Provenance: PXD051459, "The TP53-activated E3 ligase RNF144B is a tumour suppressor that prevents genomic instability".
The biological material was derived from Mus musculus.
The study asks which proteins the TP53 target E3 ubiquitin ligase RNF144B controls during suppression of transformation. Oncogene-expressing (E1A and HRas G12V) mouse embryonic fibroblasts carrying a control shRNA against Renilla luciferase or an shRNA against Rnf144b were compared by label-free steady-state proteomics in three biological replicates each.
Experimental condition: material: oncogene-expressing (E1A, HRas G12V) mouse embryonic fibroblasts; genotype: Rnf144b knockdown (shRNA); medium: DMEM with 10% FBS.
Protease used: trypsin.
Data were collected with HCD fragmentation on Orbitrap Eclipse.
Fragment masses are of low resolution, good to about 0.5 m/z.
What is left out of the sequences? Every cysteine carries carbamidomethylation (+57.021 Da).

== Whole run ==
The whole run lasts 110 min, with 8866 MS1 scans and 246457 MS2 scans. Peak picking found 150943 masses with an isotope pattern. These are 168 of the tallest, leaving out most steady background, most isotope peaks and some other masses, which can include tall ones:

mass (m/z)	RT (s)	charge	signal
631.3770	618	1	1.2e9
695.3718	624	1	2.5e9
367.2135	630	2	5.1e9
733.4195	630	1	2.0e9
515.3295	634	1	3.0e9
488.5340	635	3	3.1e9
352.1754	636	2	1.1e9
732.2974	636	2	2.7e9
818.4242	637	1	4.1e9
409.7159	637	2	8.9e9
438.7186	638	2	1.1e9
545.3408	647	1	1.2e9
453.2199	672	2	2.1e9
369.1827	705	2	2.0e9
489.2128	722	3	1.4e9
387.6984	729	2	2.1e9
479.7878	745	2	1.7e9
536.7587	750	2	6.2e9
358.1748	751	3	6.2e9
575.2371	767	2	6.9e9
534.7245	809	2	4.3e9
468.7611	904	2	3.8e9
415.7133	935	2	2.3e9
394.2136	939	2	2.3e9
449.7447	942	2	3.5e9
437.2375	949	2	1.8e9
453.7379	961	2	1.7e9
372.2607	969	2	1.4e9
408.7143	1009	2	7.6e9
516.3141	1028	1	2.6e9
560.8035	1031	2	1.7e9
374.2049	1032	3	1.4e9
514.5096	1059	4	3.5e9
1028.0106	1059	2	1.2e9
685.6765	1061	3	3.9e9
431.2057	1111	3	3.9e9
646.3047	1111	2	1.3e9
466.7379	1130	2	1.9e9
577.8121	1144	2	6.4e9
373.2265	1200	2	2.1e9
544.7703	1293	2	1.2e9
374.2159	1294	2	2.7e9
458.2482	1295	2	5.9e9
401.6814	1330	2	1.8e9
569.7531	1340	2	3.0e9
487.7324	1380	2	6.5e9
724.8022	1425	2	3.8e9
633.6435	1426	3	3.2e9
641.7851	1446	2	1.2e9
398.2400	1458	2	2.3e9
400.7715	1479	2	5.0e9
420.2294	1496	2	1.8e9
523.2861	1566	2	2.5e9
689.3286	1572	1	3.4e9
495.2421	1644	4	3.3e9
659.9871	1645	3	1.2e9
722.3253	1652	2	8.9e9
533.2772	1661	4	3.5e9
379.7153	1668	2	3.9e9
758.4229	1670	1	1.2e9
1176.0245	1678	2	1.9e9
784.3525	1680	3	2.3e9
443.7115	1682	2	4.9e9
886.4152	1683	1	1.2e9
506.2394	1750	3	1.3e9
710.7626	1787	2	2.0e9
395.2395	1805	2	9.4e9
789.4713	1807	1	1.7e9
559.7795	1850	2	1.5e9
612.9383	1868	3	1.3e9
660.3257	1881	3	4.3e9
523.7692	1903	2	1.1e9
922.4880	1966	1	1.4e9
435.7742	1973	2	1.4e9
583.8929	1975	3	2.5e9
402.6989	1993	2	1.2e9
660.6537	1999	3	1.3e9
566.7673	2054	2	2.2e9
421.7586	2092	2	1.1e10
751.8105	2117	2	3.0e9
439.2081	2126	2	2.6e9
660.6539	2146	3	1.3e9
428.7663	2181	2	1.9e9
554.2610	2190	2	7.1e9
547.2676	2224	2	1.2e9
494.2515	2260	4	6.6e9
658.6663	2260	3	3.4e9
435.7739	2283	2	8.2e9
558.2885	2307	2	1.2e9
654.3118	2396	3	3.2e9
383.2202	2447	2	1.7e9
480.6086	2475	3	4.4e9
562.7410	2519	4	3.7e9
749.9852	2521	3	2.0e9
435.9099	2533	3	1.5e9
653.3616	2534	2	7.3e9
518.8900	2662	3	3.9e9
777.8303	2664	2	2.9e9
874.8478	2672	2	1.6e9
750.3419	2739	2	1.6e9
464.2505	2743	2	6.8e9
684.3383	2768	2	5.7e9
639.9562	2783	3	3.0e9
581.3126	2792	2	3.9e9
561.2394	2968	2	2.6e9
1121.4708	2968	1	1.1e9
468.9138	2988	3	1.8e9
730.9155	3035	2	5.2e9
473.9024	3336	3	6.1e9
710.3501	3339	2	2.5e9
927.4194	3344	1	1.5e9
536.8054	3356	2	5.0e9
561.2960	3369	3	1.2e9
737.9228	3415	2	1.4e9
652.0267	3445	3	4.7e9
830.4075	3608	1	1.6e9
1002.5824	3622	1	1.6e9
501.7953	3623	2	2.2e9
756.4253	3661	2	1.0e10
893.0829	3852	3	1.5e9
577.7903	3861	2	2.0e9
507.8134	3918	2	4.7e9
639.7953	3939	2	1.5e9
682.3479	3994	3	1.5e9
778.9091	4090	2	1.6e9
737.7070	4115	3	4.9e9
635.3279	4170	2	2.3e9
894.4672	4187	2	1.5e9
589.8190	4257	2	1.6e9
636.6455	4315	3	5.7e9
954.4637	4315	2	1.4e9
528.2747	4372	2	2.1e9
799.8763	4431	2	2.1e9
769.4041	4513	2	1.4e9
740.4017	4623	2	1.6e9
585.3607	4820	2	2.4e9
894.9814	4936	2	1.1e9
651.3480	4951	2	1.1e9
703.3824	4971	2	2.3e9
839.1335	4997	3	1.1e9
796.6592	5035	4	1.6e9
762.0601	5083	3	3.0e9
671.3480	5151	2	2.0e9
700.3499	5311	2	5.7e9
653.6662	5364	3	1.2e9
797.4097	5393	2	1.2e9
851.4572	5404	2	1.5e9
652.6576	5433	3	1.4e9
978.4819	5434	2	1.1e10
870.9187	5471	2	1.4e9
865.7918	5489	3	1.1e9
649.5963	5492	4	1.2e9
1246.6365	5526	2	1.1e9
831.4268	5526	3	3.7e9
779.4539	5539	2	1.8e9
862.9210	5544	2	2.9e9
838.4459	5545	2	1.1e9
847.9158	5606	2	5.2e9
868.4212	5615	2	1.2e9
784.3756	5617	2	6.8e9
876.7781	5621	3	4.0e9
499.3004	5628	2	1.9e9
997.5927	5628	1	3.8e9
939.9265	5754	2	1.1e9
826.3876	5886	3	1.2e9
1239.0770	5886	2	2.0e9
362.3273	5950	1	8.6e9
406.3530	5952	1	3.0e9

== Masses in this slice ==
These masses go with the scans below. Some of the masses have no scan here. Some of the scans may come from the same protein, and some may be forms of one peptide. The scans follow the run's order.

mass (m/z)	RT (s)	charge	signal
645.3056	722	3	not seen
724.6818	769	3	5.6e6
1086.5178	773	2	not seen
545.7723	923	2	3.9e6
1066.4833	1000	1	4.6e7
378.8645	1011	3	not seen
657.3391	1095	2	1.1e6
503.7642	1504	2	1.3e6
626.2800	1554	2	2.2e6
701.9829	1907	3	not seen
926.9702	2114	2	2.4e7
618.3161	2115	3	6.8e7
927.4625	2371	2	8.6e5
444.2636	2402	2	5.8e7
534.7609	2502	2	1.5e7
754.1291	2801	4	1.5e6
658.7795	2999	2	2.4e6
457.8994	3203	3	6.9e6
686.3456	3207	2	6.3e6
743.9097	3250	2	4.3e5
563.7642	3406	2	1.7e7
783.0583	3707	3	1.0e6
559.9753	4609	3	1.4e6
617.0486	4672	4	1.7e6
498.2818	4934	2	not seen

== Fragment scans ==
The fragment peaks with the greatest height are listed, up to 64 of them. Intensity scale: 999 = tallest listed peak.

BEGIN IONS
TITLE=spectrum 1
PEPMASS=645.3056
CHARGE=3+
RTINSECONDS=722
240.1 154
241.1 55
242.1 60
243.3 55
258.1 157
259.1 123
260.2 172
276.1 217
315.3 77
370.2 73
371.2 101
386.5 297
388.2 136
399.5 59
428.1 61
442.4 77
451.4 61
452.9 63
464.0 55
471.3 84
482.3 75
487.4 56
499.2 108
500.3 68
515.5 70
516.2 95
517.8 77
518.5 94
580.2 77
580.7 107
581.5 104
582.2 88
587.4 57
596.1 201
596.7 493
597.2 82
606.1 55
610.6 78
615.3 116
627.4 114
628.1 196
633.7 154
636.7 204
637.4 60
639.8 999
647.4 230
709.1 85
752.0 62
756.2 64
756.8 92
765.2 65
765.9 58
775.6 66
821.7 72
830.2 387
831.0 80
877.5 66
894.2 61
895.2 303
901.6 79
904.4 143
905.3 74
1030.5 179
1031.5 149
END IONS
Labelled peaks: 276.1 = y2, 904.4 = y7, 452.9 = y7++, 582.2 = y9++, 451.4 = b7++, 1030.5 = b8, 516.2 = b8++, 580.7 = b9++, 709.1 = b11++, 830.2 = b13++, 596.7 = b14+++, 371.2 = a3, 615.3 = a5, 258.1 = y2-H2O or b4++, 905.3 = y7 M+1, 1031.5 = b8 M+1
Top candidate: NKRDEEEEEEKLEEK
Estimated confidence: high, 99%

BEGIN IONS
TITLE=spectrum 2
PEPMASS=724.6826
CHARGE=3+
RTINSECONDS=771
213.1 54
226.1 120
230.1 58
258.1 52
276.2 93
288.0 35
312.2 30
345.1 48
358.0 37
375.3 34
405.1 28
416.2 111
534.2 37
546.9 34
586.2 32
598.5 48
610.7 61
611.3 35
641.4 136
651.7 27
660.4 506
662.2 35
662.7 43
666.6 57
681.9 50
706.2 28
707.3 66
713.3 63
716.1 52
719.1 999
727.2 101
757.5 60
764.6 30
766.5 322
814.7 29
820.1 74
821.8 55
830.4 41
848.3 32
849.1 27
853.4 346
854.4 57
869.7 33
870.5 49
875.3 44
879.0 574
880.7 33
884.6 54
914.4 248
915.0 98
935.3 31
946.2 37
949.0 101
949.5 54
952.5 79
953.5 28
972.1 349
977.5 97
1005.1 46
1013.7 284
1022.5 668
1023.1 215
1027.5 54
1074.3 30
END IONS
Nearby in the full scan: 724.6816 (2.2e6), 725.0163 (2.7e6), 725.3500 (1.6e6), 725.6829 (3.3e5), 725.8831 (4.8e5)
Labelled peaks: 276.2 = y2, 405.1 = y3, 534.2 = y4, 848.3 = y7, 977.5 = y8, 660.4 = y11++, 766.5 = y13++, 879.0 = y15++, 914.4 = y16++, 972.1 = y17++, 1022.5 = y18++, 230.1 = b2, 345.1 = b3, 416.2 = b4, 641.4 = b6, 853.4 = b8, 952.5 = b9, 598.5 = b11++, 727.2 = b13++, 820.1 = b15++, 884.6 = b16++, 949.0 = b17++, 213.1 = b2-NH3, 1013.7 = b18++ or y18-H2O++, 719.1 = p-H2O+++, 854.4 = b8 M+1, 953.5 = b9 M+1
Top candidate: KTDAPQPDVKDEEGKEEEK
Estimated confidence: high, 99%

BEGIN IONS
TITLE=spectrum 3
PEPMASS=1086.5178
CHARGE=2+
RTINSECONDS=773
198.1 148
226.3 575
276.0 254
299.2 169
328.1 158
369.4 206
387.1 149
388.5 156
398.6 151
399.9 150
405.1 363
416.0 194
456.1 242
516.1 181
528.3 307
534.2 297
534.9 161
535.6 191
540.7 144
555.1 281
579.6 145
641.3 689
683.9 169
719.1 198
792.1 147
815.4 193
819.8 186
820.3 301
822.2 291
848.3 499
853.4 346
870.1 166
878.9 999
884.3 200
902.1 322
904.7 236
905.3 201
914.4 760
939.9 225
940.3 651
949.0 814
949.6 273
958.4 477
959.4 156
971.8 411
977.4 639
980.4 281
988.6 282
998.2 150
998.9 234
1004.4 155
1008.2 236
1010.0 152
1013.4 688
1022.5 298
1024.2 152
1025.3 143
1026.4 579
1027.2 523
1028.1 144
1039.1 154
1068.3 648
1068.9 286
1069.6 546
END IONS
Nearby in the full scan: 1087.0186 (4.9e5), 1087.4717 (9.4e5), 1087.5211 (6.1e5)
The same neutral mass as scan 2, at another charge and at about the same time. The peaks in common include that scan's y3, y4, y7, y8, y15++, y16++, y17++ and y18++.
Labelled peaks: 276.0 = y2, 405.1 = y3, 534.2 = y4, 848.3 = y7, 977.4 = y8, 878.9 = y15++, 914.4 = y16++, 971.8 = y17++, 1022.5 = y18++, 641.3 = b6, 853.4 = b8, 949.0 = b17++, 387.1 = y3-H2O, 328.1 = b3-NH3
Top candidate: KTDAPQPDVKDEEGKEEEK
Estimated confidence: high, 99%

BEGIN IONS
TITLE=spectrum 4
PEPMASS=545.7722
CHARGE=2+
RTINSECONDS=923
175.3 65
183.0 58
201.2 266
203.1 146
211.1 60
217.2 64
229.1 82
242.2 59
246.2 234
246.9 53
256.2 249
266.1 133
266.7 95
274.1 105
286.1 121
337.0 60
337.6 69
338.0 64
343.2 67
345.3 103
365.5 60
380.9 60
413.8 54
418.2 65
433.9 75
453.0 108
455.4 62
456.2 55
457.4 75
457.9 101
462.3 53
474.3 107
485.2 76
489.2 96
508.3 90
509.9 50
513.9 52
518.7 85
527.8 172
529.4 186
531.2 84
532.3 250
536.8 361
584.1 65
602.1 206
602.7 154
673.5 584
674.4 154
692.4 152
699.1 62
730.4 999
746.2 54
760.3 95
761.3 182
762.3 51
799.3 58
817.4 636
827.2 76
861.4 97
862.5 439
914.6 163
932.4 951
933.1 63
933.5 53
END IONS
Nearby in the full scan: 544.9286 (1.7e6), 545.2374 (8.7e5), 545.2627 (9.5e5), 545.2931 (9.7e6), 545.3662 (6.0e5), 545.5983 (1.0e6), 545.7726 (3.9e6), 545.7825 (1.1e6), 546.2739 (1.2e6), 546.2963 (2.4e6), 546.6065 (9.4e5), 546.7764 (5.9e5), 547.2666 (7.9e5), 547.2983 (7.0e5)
Labelled peaks: 345.3 = y3, 474.3 = y4, 673.5 = y6, 730.4 = y7, 817.4 = y8, 932.4 = y9, 274.1 = b3, 418.2 = b5, 489.2 = b6, 746.2 = b8, 457.9 = y9-H2O++, 256.2 = b3-H2O, 343.2 = b4-H2O, 246.2 = y2 or a3, 536.8 = p-H2O++, 674.4 = y6 M+1
Top candidate: GTDSGAQEVVK
Estimated confidence: high, 99%

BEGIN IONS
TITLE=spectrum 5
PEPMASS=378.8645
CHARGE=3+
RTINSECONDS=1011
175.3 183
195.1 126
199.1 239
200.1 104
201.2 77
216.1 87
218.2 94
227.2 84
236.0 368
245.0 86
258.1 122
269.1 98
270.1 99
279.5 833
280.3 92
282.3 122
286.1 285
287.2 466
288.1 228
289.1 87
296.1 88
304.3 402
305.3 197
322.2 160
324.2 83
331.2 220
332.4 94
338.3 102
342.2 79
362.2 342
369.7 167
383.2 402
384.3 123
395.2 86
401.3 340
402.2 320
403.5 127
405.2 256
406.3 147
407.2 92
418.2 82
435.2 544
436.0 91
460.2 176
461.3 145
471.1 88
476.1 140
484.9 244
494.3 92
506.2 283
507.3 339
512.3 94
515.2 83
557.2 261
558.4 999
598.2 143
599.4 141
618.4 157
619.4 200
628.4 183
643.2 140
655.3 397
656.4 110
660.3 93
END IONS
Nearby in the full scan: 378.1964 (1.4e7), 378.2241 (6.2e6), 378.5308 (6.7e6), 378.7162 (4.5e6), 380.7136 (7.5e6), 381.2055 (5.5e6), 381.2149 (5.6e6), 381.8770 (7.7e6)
Labelled peaks: 175.3 = y1, 507.3 = y5, 476.1 = y10++, 557.2 = b6, 279.5 = b6++, 628.4 = b7
Top candidate: AISPTSATSSGR
Estimated confidence: low, 40%
Close rivals: REPPPYGYR - very low, 20%
The evidence is split between these peptides.

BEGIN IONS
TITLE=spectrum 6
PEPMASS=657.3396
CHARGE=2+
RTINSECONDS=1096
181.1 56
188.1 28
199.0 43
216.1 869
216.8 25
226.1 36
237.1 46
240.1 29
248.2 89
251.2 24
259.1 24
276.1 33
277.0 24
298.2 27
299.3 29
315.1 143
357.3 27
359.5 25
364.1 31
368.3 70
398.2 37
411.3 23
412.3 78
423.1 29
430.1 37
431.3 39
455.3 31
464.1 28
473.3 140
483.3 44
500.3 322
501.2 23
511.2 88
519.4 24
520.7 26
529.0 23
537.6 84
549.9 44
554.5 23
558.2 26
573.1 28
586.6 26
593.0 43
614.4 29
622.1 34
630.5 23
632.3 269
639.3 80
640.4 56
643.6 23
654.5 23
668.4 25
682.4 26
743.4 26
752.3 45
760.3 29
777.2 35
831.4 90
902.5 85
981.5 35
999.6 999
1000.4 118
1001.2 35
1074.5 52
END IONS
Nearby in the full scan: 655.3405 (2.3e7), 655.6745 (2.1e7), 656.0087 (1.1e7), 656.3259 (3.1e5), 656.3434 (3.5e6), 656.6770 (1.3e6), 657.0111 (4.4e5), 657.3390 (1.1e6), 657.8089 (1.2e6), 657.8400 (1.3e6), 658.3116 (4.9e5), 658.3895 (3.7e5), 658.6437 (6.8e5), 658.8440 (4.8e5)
Labelled peaks: 248.2 = y2, 632.3 = y6, 760.3 = y7, 831.4 = y8, 902.5 = y9, 999.6 = y10, 500.3 = y10++, 216.1 = b2, 315.1 = b3, 412.3 = b4, 483.3 = b5, 682.4 = b7, 614.4 = y6-H2O, 743.4 = y7-NH3, 981.5 = y10-H2O, 298.2 = b3-NH3, 188.1 = a2, 455.3 = a5, 1000.4 = y10 M+1
Top candidate: SQVPAAQPATDTK
Estimated confidence: high, 99%

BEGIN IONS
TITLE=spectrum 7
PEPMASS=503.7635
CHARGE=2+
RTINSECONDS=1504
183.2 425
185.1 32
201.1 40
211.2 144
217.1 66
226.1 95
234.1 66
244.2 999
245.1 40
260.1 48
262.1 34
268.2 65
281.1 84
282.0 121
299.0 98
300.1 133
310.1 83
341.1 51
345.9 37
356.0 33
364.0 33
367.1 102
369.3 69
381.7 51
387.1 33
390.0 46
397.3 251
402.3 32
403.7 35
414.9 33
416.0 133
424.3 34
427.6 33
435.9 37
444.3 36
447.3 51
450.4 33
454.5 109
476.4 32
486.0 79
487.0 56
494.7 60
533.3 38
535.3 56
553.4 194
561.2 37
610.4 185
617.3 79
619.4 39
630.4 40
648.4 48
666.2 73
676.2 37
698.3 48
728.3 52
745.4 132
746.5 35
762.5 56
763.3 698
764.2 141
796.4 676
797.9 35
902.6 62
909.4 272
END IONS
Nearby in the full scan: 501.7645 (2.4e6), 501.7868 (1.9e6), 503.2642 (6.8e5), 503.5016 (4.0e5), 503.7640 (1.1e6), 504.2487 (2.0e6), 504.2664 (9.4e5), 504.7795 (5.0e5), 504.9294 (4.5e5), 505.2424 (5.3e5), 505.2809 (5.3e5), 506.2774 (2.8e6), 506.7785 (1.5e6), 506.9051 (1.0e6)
Labelled peaks: 244.2 = y2, 553.4 = y5, 610.4 = y6, 796.4 = y8, 909.4 = y9, 211.2 = b2, 397.3 = b4, 648.4 = b7, 763.3 = b8, 535.3 = y5-H2O, 533.3 = b6-H2O, 630.4 = b7-H2O, 745.4 = b8-H2O, 183.2 = a2, 369.3 = a4, 746.5 = b8-H2O M+1, 764.2 = b8 M+1
Top candidate: PLGEGPPDPK
Estimated confidence: high, 99%

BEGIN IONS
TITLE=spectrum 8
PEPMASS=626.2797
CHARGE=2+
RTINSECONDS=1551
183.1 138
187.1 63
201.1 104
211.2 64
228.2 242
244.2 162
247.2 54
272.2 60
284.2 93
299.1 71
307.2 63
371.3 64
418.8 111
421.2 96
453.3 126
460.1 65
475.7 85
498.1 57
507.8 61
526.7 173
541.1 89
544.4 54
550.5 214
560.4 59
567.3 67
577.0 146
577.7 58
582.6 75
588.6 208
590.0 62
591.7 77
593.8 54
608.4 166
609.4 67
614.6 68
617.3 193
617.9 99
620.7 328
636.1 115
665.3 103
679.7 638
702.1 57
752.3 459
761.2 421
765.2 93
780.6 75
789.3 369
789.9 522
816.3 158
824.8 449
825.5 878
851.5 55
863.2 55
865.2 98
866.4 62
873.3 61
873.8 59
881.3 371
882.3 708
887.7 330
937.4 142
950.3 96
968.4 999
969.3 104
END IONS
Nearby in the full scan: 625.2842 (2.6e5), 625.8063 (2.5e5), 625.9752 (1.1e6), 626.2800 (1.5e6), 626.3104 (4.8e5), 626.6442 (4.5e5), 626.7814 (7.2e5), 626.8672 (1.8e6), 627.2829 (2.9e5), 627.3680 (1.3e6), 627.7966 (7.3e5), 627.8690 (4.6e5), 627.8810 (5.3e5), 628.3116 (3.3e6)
Labelled peaks: 307.2 = y2, 421.2 = y3, 550.5 = y4, 665.3 = y5, 752.3 = y6, 881.3 = y7, 968.4 = y8, 284.2 = b3, 371.3 = b4, 863.2 = y7-H2O, 617.3 = p-H2O++, 969.3 = y8 M+1
Top candidate: LGLSESDENCK
Estimated confidence: high, 99%

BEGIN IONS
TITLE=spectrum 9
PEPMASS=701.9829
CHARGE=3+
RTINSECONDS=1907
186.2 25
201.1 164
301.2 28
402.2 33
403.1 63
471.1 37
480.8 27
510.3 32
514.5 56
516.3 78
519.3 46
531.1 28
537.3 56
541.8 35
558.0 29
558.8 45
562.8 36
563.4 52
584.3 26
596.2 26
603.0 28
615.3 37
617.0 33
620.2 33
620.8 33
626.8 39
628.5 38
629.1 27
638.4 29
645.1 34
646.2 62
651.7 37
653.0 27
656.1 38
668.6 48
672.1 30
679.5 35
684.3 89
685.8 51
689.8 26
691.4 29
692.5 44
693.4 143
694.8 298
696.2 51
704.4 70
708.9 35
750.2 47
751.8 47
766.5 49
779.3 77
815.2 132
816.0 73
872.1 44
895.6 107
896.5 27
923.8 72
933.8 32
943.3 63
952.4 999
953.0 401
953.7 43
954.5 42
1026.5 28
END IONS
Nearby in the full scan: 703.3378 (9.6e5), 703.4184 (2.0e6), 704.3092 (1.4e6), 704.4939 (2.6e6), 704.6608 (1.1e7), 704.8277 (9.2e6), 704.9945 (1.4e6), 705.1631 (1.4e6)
Labelled peaks: 519.3 = y4, 779.3 = y6, 1026.5 = y8, 646.2 = y11++, 694.8 = y12++, 815.2 = y15++, 895.6 = y16++, 952.4 = y18++, 201.1 = b2
Top candidate: TVGGCGALPHGASCPYSQER
Estimated confidence: high, 99%

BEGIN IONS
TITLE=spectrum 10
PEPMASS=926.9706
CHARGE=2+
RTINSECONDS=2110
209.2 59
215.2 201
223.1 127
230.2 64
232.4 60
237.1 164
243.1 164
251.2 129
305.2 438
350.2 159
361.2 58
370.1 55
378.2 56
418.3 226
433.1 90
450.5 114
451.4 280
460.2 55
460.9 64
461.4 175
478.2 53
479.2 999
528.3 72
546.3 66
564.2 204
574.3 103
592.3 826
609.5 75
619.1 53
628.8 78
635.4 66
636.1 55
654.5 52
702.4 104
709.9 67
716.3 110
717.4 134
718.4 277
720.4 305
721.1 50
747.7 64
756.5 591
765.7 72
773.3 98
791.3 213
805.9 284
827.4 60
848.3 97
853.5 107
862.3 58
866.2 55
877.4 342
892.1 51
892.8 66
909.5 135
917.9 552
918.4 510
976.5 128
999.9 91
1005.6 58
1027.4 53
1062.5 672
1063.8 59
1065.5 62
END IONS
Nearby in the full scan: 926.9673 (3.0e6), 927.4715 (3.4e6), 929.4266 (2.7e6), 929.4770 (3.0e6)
Labelled peaks: 305.2 = y3, 418.3 = y4, 546.3 = y5, 717.4 = y7, 877.4 = y8, 1005.6 = y9, 1062.5 = y10, 756.5 = y14++, 805.9 = y15++, 243.1 = b2, 479.2 = b4, 592.3 = b5, 720.4 = b6, 791.3 = b7, 848.3 = b8, 976.5 = b9, 718.4 = b13++, 230.2 = y2-H2O, 528.3 = y5-H2O, 853.5 = y16-H2O++, 574.3 = b5-H2O, 702.4 = b6-H2O, 773.3 = b7-H2O, 215.2 = a2, 564.2 = a5, 917.9 = p-H2O++
Top candidate: EIVHIQAGQCGNQIGTK
Estimated confidence: high, 99%

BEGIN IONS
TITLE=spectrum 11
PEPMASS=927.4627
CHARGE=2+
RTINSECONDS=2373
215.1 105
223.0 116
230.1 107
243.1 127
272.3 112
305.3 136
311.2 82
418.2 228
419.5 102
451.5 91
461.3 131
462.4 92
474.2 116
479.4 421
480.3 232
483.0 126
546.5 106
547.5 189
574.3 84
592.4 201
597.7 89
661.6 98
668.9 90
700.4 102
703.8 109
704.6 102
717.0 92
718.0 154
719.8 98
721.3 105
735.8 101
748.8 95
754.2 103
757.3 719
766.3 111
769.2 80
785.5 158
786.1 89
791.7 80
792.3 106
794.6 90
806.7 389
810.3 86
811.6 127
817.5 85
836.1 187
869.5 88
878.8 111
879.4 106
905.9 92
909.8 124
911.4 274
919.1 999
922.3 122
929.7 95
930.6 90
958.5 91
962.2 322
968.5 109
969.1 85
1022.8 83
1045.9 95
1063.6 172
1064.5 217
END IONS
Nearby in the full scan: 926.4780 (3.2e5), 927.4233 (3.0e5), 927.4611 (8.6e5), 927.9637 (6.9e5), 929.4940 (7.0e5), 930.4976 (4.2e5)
Against scan 10, this peptide measures about 0.98 Da heavier. The peaks in common include that scan's b2, b4, b5, b7, y3, y4 and y5.
Labelled peaks: 305.3 = y3, 418.2 = y4, 546.5 = y5, 661.6 = y6, 1063.6 = y10, 757.3 = y14++, 806.7 = y15++, 243.1 = b2, 479.4 = b4, 592.4 = b5, 791.7 = b7, 461.3 = b4-H2O, 215.1 = a2
Top candidate: EIVHIQAGQCGN[+0.9840]QIGTK
Estimated confidence: medium, 70%
Close rivals: EIVHIQAGQCGNQ[+0.9840]IGTK - very low, 20%
Positional isomers that this scan does not fully resolve.

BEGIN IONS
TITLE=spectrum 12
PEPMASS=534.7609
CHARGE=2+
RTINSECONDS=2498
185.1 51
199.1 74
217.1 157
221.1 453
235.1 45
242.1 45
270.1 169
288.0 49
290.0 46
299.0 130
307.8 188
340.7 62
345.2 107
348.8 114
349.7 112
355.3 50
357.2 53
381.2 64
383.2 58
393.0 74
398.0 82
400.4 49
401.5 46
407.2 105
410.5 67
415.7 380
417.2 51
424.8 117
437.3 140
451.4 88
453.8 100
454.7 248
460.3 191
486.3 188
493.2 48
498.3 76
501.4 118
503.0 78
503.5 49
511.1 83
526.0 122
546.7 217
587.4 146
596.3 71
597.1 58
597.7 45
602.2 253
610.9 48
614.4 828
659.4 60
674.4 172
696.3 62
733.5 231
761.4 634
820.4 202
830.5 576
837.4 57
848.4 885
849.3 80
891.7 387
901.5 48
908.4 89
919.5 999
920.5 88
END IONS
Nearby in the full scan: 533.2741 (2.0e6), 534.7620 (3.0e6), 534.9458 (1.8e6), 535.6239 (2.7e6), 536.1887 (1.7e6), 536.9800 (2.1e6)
Labelled peaks: 221.1 = y2, 270.1 = b2, 357.2 = b3, 486.3 = b4, 614.4 = b5, 307.8 = b5++, 761.4 = b6, 848.4 = b7, 424.8 = b7++, 919.5 = b8, 460.3 = b8++, 596.3 = b5-H2O, 830.5 = b7-H2O, 901.5 = b8-H2O, 242.1 = a2, 820.4 = a7, 526.0 = p-H2O++, 849.3 = b7 M+1, 920.5 = b8 M+1
Top candidate: RISEQFSAM
Estimated confidence: high, 99%

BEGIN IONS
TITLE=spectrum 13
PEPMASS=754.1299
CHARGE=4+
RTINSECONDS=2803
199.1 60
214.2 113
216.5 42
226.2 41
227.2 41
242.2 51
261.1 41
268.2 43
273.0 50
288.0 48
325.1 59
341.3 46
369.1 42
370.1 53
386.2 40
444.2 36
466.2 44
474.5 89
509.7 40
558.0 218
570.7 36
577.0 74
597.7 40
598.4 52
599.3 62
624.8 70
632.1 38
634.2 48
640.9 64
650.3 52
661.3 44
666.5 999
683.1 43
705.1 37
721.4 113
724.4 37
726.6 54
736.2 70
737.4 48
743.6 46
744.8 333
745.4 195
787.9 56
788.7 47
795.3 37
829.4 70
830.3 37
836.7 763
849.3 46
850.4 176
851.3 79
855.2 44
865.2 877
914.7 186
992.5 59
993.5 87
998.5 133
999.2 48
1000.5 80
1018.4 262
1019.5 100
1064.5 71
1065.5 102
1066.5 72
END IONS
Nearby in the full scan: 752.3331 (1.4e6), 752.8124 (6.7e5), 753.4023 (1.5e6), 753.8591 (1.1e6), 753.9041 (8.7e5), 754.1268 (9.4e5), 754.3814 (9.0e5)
Labelled peaks: 724.4 = y6, 836.7 = y15++, 558.0 = y15+++, 865.2 = y16++, 914.7 = y17++, 998.5 = y19++, 650.3 = b7, 721.4 = b8, 850.4 = b9, 474.5 = b10++, 1018.4 = b11, 1000.5 = b11-H2O, 666.5 = y11++ or y19+++, 851.3 = b9 M+1, 1019.5 = b11 M+1
Top candidate: APESPPAAEPAPAVGPAGDPCPPRQPQPVR
Estimated confidence: fairly high, 90%

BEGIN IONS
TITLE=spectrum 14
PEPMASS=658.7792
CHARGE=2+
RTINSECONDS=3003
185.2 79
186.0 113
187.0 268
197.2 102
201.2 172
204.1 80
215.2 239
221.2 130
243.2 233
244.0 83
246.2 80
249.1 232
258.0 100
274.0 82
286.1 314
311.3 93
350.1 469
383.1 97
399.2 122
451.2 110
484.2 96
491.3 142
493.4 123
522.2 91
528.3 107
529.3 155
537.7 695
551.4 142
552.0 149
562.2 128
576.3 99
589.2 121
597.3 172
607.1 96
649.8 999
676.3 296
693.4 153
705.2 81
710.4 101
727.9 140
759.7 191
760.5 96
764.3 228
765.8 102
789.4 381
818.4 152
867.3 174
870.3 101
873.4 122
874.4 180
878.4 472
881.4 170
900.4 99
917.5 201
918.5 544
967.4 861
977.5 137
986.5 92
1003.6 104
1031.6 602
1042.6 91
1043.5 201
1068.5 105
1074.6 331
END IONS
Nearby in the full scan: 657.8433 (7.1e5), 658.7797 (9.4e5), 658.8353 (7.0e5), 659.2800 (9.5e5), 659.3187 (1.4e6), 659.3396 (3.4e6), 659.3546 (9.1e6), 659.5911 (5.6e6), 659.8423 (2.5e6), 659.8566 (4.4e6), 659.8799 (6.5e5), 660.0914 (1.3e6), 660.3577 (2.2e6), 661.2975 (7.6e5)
Labelled peaks: 597.3 = y4, 710.4 = y5, 870.3 = y6, 967.4 = y7, 484.2 = y7++, 1068.5 = y8, 249.1 = b2, 350.1 = b3, 607.1 = b5, 867.3 = b7, 589.2 = b5-H2O, 221.2 = a2, 649.8 = p-H2O++
Top candidate: [-17.0265]-QHTPCLFCDR
Estimated confidence: high, 99%

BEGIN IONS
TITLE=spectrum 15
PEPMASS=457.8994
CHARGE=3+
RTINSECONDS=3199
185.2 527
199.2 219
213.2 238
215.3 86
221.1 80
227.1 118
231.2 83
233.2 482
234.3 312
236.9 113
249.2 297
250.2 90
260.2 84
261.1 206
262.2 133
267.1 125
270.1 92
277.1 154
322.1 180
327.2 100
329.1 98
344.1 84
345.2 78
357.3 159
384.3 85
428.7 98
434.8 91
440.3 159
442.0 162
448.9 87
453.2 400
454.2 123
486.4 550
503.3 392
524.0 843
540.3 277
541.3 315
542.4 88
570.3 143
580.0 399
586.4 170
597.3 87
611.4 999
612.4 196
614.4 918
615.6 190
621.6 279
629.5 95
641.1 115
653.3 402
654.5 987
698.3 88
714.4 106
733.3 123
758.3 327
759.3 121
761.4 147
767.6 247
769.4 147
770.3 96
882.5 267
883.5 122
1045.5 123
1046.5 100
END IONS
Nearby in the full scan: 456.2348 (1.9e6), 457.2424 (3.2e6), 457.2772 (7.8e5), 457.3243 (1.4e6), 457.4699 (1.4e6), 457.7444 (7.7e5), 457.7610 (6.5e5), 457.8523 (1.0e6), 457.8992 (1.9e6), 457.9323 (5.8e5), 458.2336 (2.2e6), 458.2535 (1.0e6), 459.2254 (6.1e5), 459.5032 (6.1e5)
Relative to scan 12, this peptide measures about 303.17 Da heavier. The peaks in common include scan 12's b2, b3, b4, b5 and b6. Moved by the same mass: scan 12's y2 to 524.0 (y4 here).
Labelled peaks: 322.1 = y2, 453.2 = y3, 227.1 = y3++, 524.0 = y4, 611.4 = y5, 758.3 = y6, 270.1 = b2, 357.3 = b3, 486.4 = b4, 614.4 = b5, 761.4 = b6, 454.2 = y3 M+1, 612.4 = y5 M+1, 759.3 = y6 M+1
Top candidate: RISEQFSAMFR
Estimated confidence: high, 99%

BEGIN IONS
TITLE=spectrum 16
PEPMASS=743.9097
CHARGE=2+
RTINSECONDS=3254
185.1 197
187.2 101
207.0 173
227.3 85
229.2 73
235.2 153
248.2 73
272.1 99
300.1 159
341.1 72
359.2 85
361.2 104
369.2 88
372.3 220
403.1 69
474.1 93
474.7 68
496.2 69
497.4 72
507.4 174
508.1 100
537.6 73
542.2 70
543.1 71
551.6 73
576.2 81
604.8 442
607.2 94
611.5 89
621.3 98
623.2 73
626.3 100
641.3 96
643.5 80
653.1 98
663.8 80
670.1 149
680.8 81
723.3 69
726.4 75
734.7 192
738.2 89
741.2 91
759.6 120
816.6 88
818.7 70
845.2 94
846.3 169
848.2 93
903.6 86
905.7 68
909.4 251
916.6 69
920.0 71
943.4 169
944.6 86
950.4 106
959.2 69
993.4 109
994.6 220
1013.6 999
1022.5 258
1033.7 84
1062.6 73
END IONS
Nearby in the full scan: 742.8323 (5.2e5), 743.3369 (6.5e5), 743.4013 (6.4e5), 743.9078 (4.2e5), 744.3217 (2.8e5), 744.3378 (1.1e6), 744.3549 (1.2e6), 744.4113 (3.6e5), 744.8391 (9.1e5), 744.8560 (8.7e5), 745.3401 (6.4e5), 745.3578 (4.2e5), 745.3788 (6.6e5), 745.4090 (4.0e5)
Labelled peaks: 248.2 = y2, 361.2 = y3, 916.6 = y8, 1013.6 = y9, 507.4 = y9++, 185.1 = b2, 300.1 = b3, 474.1 = b5, 369.2 = b4-H2O, 272.1 = a3, 359.2 = a4
Top candidate: LADSSPSNLQIITK
Estimated confidence: high, 99%

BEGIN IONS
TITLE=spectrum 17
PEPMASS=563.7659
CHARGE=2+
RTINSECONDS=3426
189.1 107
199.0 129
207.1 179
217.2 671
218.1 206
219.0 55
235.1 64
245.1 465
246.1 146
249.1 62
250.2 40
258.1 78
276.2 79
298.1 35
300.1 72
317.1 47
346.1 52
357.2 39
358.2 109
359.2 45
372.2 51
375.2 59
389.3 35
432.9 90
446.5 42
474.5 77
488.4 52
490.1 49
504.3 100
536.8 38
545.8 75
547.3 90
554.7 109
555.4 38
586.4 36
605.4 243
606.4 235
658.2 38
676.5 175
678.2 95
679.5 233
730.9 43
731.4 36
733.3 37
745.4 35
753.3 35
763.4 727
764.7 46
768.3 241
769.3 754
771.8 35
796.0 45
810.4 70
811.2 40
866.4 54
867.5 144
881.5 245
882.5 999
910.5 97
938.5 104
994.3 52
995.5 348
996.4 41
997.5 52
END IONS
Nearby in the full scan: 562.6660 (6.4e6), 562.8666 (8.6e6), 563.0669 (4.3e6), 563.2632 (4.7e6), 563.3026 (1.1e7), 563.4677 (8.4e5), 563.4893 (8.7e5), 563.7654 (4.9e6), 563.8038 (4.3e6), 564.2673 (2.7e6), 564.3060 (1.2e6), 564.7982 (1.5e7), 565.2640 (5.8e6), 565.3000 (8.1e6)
Labelled peaks: 276.2 = y2, 389.3 = y3, 547.3 = y5, 676.5 = y6, 763.4 = y7, 910.5 = y8, 997.5 = y9, 217.2 = b2, 258.1 = y2-H2O, 372.2 = y3-NH3, 745.4 = y7-H2O, 199.0 = b2-H2O, 346.1 = b3-H2O, 189.1 = a2, 554.7 = p-H2O++
Top candidate: [+42.0106]-SSFSESALEK
Estimated confidence: fairly high, 90%

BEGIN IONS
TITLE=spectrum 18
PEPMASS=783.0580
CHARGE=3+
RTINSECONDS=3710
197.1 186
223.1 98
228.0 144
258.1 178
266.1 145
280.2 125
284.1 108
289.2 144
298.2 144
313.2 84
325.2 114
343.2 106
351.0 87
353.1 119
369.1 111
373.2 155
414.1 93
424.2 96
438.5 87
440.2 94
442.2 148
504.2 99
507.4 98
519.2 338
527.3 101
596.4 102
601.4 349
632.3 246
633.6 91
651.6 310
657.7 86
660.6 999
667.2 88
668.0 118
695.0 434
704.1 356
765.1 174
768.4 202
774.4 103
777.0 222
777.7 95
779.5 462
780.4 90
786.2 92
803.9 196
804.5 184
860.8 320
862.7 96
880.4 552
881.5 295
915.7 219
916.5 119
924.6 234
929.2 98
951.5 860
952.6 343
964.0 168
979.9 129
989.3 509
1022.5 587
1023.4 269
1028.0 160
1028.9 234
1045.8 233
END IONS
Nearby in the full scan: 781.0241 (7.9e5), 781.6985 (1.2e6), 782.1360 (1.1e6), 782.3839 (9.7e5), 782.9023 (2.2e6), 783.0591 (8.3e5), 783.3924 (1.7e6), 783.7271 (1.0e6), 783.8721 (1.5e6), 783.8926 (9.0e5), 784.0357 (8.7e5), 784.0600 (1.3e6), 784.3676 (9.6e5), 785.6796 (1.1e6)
Labelled peaks: 373.2 = y3, 504.2 = y4, 768.4 = y14++, 803.9 = y15++, 860.8 = y16++, 924.6 = y17++, 989.3 = y18++, 1045.8 = y19++, 258.1 = b3, 774.4 = y7-NH3, 1022.5 = b10-H2O, 704.1 = y13++ or y6, 1023.4 = b10-H2O M+1
Top candidate: VGTLEQLAEVHGPPQSAEMPEK
Estimated confidence: fairly high, 90%

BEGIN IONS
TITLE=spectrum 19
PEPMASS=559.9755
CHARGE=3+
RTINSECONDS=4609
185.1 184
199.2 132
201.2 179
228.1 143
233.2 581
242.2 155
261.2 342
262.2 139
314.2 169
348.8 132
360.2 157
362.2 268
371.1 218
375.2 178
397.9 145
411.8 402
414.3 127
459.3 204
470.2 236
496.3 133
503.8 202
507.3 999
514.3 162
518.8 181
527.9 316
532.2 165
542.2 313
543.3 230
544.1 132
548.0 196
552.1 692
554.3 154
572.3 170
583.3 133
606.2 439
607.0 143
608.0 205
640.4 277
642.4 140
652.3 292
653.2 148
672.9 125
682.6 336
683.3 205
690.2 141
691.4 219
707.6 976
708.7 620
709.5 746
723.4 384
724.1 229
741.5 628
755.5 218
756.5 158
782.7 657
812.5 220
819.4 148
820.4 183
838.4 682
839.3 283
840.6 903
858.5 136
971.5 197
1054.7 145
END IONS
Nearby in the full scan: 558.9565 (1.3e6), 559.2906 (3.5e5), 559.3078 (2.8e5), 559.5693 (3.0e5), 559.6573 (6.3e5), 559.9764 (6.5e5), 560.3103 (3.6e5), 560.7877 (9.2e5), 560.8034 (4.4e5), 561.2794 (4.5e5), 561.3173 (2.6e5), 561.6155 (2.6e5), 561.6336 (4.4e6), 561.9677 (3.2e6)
Labelled peaks: 360.2 = y3, 507.3 = y4, 606.2 = y5, 707.6 = y6, 838.4 = y7, 583.3 = b5, 640.4 = b6, 741.5 = b7, 840.6 = b8, 971.5 = b9, 527.9 = b10-H2O++, 228.1 = b2 or y2-H2O, 554.3 = p-H2O+++, 839.3 = y7 M+1
Top candidate: RALELGTVMTVFNAR
Estimated confidence: high, 99%

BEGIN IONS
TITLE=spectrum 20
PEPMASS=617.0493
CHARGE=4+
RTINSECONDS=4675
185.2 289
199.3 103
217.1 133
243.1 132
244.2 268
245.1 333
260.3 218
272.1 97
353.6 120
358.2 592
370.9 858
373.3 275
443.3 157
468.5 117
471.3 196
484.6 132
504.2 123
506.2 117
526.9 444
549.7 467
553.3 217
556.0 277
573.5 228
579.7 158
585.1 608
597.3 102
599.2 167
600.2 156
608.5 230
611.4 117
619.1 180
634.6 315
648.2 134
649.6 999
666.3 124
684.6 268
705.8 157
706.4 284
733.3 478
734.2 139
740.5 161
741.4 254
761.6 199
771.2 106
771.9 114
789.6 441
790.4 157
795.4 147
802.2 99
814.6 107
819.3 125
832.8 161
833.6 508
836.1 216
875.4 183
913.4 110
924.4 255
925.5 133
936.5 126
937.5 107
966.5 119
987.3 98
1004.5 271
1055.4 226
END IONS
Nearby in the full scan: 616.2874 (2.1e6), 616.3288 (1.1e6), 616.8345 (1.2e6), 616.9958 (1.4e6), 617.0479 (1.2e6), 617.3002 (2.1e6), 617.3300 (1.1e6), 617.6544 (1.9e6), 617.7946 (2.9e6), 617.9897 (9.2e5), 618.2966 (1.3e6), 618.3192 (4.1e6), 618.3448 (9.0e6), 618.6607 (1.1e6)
Labelled peaks: 272.1 = y2, 740.5 = y6, 370.9 = y6++, 705.8 = y12++, 771.9 = y13++, 836.1 = y14++, 553.3 = b5, 666.3 = b6, 795.4 = b7, 924.4 = b8, 1055.4 = b9, 585.1 = y10++ or b10++, 649.6 = y11++ or b11++, 925.5 = b8 M+1
Top candidate: SHEQALEEMLEAELDPSQRPR
Estimated confidence: high, 99%

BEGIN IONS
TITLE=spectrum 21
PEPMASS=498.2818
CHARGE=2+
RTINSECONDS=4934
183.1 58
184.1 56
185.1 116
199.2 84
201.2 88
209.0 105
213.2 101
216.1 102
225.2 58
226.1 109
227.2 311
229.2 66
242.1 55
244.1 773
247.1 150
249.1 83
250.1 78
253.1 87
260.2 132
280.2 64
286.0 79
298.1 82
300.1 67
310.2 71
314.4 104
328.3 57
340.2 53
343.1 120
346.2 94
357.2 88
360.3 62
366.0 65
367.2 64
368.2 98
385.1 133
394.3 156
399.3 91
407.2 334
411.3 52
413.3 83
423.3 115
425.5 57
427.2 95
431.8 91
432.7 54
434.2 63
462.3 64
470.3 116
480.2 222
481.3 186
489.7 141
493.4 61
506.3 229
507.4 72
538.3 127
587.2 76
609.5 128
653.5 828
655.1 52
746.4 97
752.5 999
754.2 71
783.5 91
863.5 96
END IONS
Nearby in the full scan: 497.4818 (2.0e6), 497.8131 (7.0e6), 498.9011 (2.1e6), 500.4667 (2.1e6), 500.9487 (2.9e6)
Labelled peaks: 260.2 = y2, 407.2 = y3, 506.3 = y4, 653.5 = y5, 752.5 = y6, 244.1 = b2, 343.1 = b3, 863.5 = y7-NH3, 226.1 = b2-H2O, 227.2 = b2-NH3, 216.1 = a2, 462.3 = a4, 507.4 = y4 M+1
Top candidate: DQVFVFLK
Estimated confidence: high, 99%

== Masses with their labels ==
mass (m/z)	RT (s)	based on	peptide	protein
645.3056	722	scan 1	NKRDEEEEEEKLEEK	Canx
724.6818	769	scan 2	KTDAPQPDVKDEEGKEEEK	Canx
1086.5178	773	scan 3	KTDAPQPDVKDEEGKEEEK	Canx
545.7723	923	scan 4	GTDSGAQEVVK	Arfgef2
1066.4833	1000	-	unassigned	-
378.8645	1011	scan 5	AISPTSATSSGR (only a guess)	Myo5a, if the peptide is right
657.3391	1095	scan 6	SQVPAAQPATDTK	Zhx1
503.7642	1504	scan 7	PLGEGPPDPK	Arfgef2
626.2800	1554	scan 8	LGLSESDENCK	Usp24
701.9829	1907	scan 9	TVGGCGALPHGASCPYSQER	Ankrd52
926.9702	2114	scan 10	EIVHIQAGQCGNQIGTK	Tubb6
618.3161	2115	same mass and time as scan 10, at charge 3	EIVHIQAGQCGNQIGTK	Tubb6
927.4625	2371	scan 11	EIVHIQAGQCGN[+0.9840]QIGTK (site uncertain)	Tubb6
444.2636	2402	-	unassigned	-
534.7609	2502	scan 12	RISEQFSAM	Tubb6
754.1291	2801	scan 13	APESPPAAEPAPAVGPAGDPCPPRQPQPVR	Polr2m
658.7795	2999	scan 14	[-17.0265]-QHTPCLFCDR	Prmt3
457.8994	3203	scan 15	RISEQFSAMFR	Tubb6
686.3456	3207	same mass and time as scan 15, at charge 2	RISEQFSAMFR	Tubb6
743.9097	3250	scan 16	LADSSPSNLQIITK	Usp24
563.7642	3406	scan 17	[+42.0106]-SSFSESALEK	Rprd1b
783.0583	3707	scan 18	VGTLEQLAEVHGPPQSAEMPEK	Fyco1
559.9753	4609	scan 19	RALELGTVMTVFNAR	Plcg2
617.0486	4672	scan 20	SHEQALEEMLEAELDPSQRPR	Chtf18
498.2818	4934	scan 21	DQVFVFLK	Gtf3c1

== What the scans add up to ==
- Scans 1, 2 and 3: 2 peptides of Calnexin (Canx, P35564). These scans cover residues 517-550 of its 591 residues.
- Scans 4 and 7: 2 peptides of Brefeldin A-inhibited guanine nucleotide-exchange protein 2 (Arfgef2, A2A5R2). These scans cover residues 287-297 and 395-404 of its 1792 residues.
- Scans 8 and 16: 2 peptides of Ubiquitin carboxyl-terminal hydrolase 24 (Usp24, B1AY13). These scans cover residues 160-170 and 1641-1654 of its 2617 residues.
- Scans 10, 11, 12 and 15: 3 peptides of Tubulin beta-6 chain (Tubb6, Q922F4). These scans cover residues 3-19 and 380-390 of its 447 residues.